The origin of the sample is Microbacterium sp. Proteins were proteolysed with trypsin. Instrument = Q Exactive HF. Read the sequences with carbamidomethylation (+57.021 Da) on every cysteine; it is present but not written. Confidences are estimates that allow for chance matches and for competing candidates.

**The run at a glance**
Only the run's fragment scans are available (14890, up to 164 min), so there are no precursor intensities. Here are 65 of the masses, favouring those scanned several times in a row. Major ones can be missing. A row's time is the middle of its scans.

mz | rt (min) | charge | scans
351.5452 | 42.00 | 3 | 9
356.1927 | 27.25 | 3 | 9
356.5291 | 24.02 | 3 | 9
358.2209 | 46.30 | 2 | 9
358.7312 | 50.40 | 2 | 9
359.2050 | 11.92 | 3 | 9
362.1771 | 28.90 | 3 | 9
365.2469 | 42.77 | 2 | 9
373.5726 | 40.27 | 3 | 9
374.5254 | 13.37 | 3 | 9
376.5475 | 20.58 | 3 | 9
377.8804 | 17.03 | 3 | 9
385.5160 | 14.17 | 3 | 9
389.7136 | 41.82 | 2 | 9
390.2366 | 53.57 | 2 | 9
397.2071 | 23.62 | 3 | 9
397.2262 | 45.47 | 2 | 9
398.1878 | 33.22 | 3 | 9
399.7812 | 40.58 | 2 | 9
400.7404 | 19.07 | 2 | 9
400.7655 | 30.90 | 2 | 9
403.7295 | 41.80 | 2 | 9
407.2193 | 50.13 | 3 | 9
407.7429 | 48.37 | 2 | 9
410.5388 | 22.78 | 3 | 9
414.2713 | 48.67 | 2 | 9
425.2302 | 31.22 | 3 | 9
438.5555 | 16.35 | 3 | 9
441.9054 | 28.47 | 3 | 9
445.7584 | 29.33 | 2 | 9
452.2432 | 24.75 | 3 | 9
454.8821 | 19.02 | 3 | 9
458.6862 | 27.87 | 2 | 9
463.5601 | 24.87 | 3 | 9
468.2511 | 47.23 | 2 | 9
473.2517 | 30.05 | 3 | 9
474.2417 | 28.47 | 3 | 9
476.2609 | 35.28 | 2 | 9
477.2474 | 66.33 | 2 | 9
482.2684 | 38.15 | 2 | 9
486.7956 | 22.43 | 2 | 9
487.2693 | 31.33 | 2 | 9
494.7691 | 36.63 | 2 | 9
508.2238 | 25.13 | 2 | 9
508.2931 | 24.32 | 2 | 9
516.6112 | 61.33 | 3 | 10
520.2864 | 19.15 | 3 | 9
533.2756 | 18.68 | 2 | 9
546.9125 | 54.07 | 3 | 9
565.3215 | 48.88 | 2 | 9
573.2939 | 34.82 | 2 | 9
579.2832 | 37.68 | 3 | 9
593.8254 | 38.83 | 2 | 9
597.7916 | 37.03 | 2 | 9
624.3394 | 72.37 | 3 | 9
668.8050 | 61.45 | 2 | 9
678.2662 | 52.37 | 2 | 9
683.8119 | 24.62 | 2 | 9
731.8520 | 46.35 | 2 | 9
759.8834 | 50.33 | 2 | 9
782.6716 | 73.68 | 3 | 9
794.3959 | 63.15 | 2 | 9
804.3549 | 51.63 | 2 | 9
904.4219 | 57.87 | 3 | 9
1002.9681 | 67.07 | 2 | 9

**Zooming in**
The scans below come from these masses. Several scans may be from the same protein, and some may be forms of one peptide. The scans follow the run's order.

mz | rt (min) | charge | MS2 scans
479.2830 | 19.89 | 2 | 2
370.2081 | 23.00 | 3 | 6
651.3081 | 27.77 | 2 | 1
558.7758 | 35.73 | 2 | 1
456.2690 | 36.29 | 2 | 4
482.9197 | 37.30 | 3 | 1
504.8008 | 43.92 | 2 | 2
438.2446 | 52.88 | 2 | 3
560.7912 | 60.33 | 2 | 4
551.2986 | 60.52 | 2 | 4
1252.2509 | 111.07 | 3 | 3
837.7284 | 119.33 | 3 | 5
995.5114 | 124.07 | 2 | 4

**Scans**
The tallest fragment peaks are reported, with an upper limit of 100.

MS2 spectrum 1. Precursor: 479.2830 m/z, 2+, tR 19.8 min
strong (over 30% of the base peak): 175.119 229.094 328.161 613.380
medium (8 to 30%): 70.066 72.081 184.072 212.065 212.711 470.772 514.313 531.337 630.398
Assignment: NNVVLSRR
Certainty: 0.99
From: 30S ribosomal protein S1 (rpsA, A0ACD4B9M4, Microbacterium maritypicum)
Peak labels:
y1 175.119
y4 531.337
b2 229.094
b3 328.161
y4-NH3 514.313
y5-NH3 613.380
b2-NH3 212.065
precursor-NH3++ 470.772
imm. V 72.081

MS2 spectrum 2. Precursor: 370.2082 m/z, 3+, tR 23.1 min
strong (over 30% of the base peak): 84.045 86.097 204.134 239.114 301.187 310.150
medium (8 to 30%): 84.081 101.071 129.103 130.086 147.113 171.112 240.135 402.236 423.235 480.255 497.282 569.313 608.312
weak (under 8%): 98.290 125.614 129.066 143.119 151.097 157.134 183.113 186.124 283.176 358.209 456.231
Assignment: THAIGQVTPGK
Certainty: 0.99
From: 30S ribosomal protein S1 (rpsA, A0ACD4B9M4, Microbacterium maritypicum)
Peak labels:
y1 147.113
y2 204.134
y3 301.187
y3++ 151.097
y4 402.236
b2 239.114
b3 310.150
b4 423.235
b5 480.255
b6 608.312
y1-H2O 129.103
y1-NH3 130.086
y2-H2O 186.124
y3-H2O 283.176
internal IG-CO 143.119
internal IG 171.112
imm. Q-NH3 84.045
imm. K-NH3 84.081
imm. L/I 86.097
imm. Q 101.071

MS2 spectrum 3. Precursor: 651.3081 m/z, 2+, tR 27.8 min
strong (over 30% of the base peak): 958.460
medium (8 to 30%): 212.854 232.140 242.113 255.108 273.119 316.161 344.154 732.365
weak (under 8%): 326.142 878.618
Assignment: SGAGAPETGNIDGR
Certainty: 0.90
From: 6,7-dimethyl-8-ribityllumazine synthase (ribH, A0AAD3X453, Microbacterium maritypicum)
Peak labels:
y2 232.140
y7 732.365
y9 958.460
b4 273.119
b5 344.154
b4-H2O 255.108
b5-H2O 326.142
a5 316.161

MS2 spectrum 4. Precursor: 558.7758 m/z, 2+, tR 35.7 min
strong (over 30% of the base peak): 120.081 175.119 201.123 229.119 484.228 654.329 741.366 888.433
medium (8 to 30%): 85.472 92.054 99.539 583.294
Assignment: EVFSAVGHDR
Certainty: 0.99
From: dTDP-4-dehydrorhamnose reductase (PWF71_10785, A0AAJ5V945, Microbacterium maritypicum)
Peak labels:
y1 175.119
y4 484.228
y5 583.294
y6 654.329
y7 741.366
y8 888.433
b2 229.119
a2 201.123
imm. F 120.081

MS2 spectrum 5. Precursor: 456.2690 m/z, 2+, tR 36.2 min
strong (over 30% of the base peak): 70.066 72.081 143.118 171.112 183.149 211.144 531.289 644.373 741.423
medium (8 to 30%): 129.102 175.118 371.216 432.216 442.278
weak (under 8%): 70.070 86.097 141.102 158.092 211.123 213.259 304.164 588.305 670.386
Assignment: VAPLVQER
Certainty: 0.99
From: Glutamate--tRNA ligase (gltX, A0A4Y4B246, Microbacterium maritypicum)
Peak labels:
y1 175.118
y2 304.164
y3 432.216
y4 531.289
y5 644.373
y6 741.423
y6++ 371.216
b2 171.112
y1-NH3 158.092
a2 143.118
internal PL-CO 183.149
internal PL 211.144
imm. P 70.066
imm. V 72.081
imm. L/I 86.097

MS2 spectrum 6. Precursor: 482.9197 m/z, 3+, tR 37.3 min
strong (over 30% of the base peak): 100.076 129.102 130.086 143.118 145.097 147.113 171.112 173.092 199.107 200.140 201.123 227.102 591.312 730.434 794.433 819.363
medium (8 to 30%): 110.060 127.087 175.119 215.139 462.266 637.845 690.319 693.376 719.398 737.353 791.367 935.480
Assignment: ATPELSEKESLSR
Certainty: 0.99
From: Ferritin-like domain-containing protein (NMQ05_11680, A0ACD4B2P1, Microbacterium maritypicum)
Peak labels:
y1 175.119
y4 462.266
y5 591.312
y6 719.398
y8 935.480
b2 173.092
a2 145.097

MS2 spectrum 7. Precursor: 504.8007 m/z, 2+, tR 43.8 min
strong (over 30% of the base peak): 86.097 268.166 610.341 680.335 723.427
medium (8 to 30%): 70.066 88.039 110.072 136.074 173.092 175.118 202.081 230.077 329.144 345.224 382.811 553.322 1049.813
Assignment: ATILGHIQR
Certainty: 0.99
From: 6-phosphofructokinase (NMQ05_10515, A0ACD4B289, Microbacterium maritypicum)
Peak labels:
y1 175.118
y4 553.322
y5 610.341
y6 723.427
b2 173.092
b3-H2O 268.166
imm. L/I 86.097
imm. H 110.072

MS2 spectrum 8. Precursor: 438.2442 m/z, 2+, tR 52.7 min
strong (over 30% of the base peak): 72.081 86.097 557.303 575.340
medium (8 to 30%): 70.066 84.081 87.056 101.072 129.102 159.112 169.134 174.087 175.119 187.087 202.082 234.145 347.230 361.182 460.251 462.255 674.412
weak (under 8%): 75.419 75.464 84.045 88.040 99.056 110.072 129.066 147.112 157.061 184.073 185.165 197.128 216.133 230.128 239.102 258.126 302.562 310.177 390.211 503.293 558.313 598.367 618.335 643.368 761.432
Assignment: NSVLDLSK
Certainty: 0.99
From: dTDP-4-dehydrorhamnose reductase (PWF71_10785, A0AAJ5V945, Microbacterium maritypicum)
Peak labels:
y1 147.112
y2 234.145
y3 347.230
y4 462.255
y5 575.340
y6 674.412
y7 761.432
b2 202.082
y1-H2O 129.102
y2-H2O 216.133
y5-NH3 558.313
b2-H2O 184.073
a1 87.056
a2 174.087
imm. V 72.081
imm. K-NH3 84.081
imm. L/I 86.097
imm. D 88.040

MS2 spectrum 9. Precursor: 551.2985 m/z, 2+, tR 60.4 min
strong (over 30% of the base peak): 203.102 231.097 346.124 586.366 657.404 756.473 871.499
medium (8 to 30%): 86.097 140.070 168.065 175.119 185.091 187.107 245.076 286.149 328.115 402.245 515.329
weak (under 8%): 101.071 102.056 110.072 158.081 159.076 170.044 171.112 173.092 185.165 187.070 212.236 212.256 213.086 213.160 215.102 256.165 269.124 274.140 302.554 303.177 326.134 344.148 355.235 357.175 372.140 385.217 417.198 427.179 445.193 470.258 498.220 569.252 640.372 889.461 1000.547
Assignment: TEDVAALVQR
Certainty: 0.99
From: L-glutamate gamma-semialdehyde dehydrogenase (F6W70_01005, A0AAD3ZZ11, Microbacterium maritypicum)
Peak labels:
y1 175.119
y2 303.177
y3 402.245
y4 515.329
y5 586.366
y6 657.404
y7 756.473
y8 871.499
y9 1000.547
b2 231.097
b3 346.124
b4 445.193
y2-NH3 286.149
y3-NH3 385.217
y6-NH3 640.372
b2-H2O 213.086
b3-H2O 328.115
b4-H2O 427.179
b5-H2O 498.220
b6-H2O 569.252
a2 203.102
a4 417.198
internal VA 171.112
internal LV-CO 185.165
internal DV-CO 187.107
internal LV 213.160
internal DV 215.102
internal ED 245.076
internal AAL 256.165
internal EDV-H2O 326.134
internal EDV 344.148
internal VAAL 355.235
internal DVAA 357.175
imm. L/I 86.097
imm. Q 101.071
imm. E 102.056

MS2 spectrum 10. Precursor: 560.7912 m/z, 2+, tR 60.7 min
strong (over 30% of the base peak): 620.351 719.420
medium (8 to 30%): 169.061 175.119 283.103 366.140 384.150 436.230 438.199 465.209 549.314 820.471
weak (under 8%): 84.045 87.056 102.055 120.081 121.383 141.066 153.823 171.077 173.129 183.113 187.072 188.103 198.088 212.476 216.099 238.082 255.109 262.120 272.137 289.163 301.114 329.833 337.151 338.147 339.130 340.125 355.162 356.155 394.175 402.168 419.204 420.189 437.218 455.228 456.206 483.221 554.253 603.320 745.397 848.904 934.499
Assignment: EGNTVAIFNR
Certainty: 0.99
From: 6-phosphogluconate dehydrogenase, decarboxylating (gnd, A0A4Y4B400, Microbacterium maritypicum)
Peak labels:
y1 175.119
y2 289.163
y3 436.230
y4 549.314
y5 620.351
y6 719.420
y7 820.471
b2 187.072
b3 301.114
y2-NH3 272.137
y3-NH3 419.204
y5-NH3 603.320
b2-H2O 169.061
b3-H2O 283.103
b4-H2O 384.150
b5-H2O 483.221
b6-H2O 554.253
a1 102.055
internal NT-CO 188.103
internal NT-H2O 198.088
internal NT 216.099
internal FN 262.120
imm. E-H2O 84.045
imm. N 87.056
imm. F 120.081

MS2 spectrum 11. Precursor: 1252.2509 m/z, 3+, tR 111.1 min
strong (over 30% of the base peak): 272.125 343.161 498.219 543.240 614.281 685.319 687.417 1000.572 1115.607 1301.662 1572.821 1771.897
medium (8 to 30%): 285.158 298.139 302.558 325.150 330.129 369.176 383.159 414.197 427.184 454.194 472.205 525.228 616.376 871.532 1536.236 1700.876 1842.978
Assignment: AAEAEAAAGDDFGGQSFTSEAAGAGTLADDEALAALREK
Certainty: 0.90
From: 30S ribosomal protein S1 (rpsA, A0ACD4B9M4, Microbacterium maritypicum)
Peak labels:
y5 616.376
y6 687.417
y8 871.532
y9 1000.572
y10 1115.607
y12 1301.662
y15 1572.821
y17 1700.876
y18 1771.897
y19 1842.978
b3 272.125
b4 343.161
b5 472.205
b6 543.240
b7 614.281
b8 685.319
b4-H2O 325.150
b5-H2O 454.194
b6-H2O 525.228
internal EAE 330.129

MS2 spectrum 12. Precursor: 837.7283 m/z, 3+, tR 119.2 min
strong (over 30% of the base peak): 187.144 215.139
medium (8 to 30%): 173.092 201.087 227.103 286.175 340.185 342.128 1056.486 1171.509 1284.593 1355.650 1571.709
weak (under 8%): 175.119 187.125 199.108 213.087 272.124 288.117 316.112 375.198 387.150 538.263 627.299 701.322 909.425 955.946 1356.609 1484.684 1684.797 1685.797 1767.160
Assignment: TIAEADPEISEAIDFAHYYAER
Certainty: 0.99
From: L-glutamate gamma-semialdehyde dehydrogenase (F6W70_01005, A0AAD3ZZ11, Microbacterium maritypicum)
Peak labels:
y1 175.119
y3 375.198
y4 538.263
y5 701.322
y7 909.425
y8 1056.486
y9 1171.509
y10 1284.593
y11 1355.650
y12 1484.684
y13 1571.709
y14 1684.797
y16++ 955.946
b2 215.139
b3 286.175
a2 187.144
internal AE-CO 173.092
internal PE-CO 199.108
internal AE 201.087
internal DP 213.087
internal PE 227.103
internal AEA 272.124
internal SEA 288.117
internal EAD 316.112
internal PEI 340.185
internal DPE 342.128
internal AEAD 387.150
internal PEISEA 627.299
y14 iso1 1685.797

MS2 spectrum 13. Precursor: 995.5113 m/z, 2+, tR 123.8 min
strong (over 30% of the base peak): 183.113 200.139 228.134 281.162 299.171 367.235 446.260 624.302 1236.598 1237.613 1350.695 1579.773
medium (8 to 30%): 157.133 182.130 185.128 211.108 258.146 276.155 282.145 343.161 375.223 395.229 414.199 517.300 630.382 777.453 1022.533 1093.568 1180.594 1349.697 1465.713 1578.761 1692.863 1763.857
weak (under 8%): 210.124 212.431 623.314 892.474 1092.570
Assignment: QVAINDIGSAEDFLAAVEK
Certainty: 0.99
From: 30S ribosomal protein S1 (rpsA, A0ACD4B9M4, Microbacterium maritypicum)
Peak labels:
y2 276.155
y3 375.223
y4 446.260
y5 517.300
y6 630.382
y7 777.453
y8 892.474
y10 1092.570
y12 1236.598
y13 1349.697
y15 1578.761
b2 228.134
b3 299.171
y2-H2O 258.146
b2-H2O 210.124
b2-NH3 211.108
b3-H2O 281.162
b3-NH3 282.145
b4-NH3 395.229
b6-H2O 623.314
b6-NH3 624.302
a2 200.139
internal AI-CO 157.133
internal AI 185.128
internal IND 343.161
internal AIND 414.199
y10 iso1 1093.568

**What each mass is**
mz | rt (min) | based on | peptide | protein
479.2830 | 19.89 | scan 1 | NNVVLSRR | rpsA
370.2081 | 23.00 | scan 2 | THAIGQVTPGK | rpsA
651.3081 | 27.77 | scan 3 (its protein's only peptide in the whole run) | SGAGAPETGNIDGR | ribH (rests on one peptide)
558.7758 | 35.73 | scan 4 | EVFSAVGHDR | dTDP-4-dehydrorhamnose reductase (A0AAJ5V945)
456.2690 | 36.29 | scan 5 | VAPLVQER | gltX
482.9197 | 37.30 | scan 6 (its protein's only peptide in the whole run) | ATPELSEKESLSR | Ferritin-like domain-containing protein (A0ACD4B2P1) (rests on one peptide)
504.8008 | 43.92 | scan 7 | ATILGHIQR | 6-phosphofructokinase (A0ACD4B289)
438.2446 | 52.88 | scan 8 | NSVLDLSK | dTDP-4-dehydrorhamnose reductase (A0AAJ5V945)
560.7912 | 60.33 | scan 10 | EGNTVAIFNR | gnd
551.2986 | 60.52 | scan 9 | TEDVAALVQR | L-glutamate gamma-semialdehyde dehydrogenase (A0AAD3ZZ11)
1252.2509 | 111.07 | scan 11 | AAEAEAAAGDDFGGQSFTSEAAGAGTLADDEALAALREK | rpsA
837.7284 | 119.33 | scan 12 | TIAEADPEISEAIDFAHYYAER | L-glutamate gamma-semialdehyde dehydrogenase (A0AAD3ZZ11)
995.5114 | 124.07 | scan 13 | QVAINDIGSAEDFLAAVEK | rpsA

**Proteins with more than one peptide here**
- Scans 1, 2, 11 and 13: 4 peptides of 30S ribosomal protein S1 (rpsA, A0ACD4B9M4, Microbacterium maritypicum). These scans cover residues 12-30, 183-190, 292-302 and 440-478 of its 484 residues.
- Scans 4 and 8: 2 peptides of dTDP-4-dehydrorhamnose reductase (PWF71_10785, A0AAJ5V945, Microbacterium maritypicum). These scans cover residues 407-416 and 441-448 of its 469 residues.
- Scans 9 and 12: 2 peptides of L-glutamate gamma-semialdehyde dehydrogenase (F6W70_01005, A0AAD3ZZ11, Microbacterium maritypicum). These scans cover residues 12-21 and 581-602 of its 1156 residues.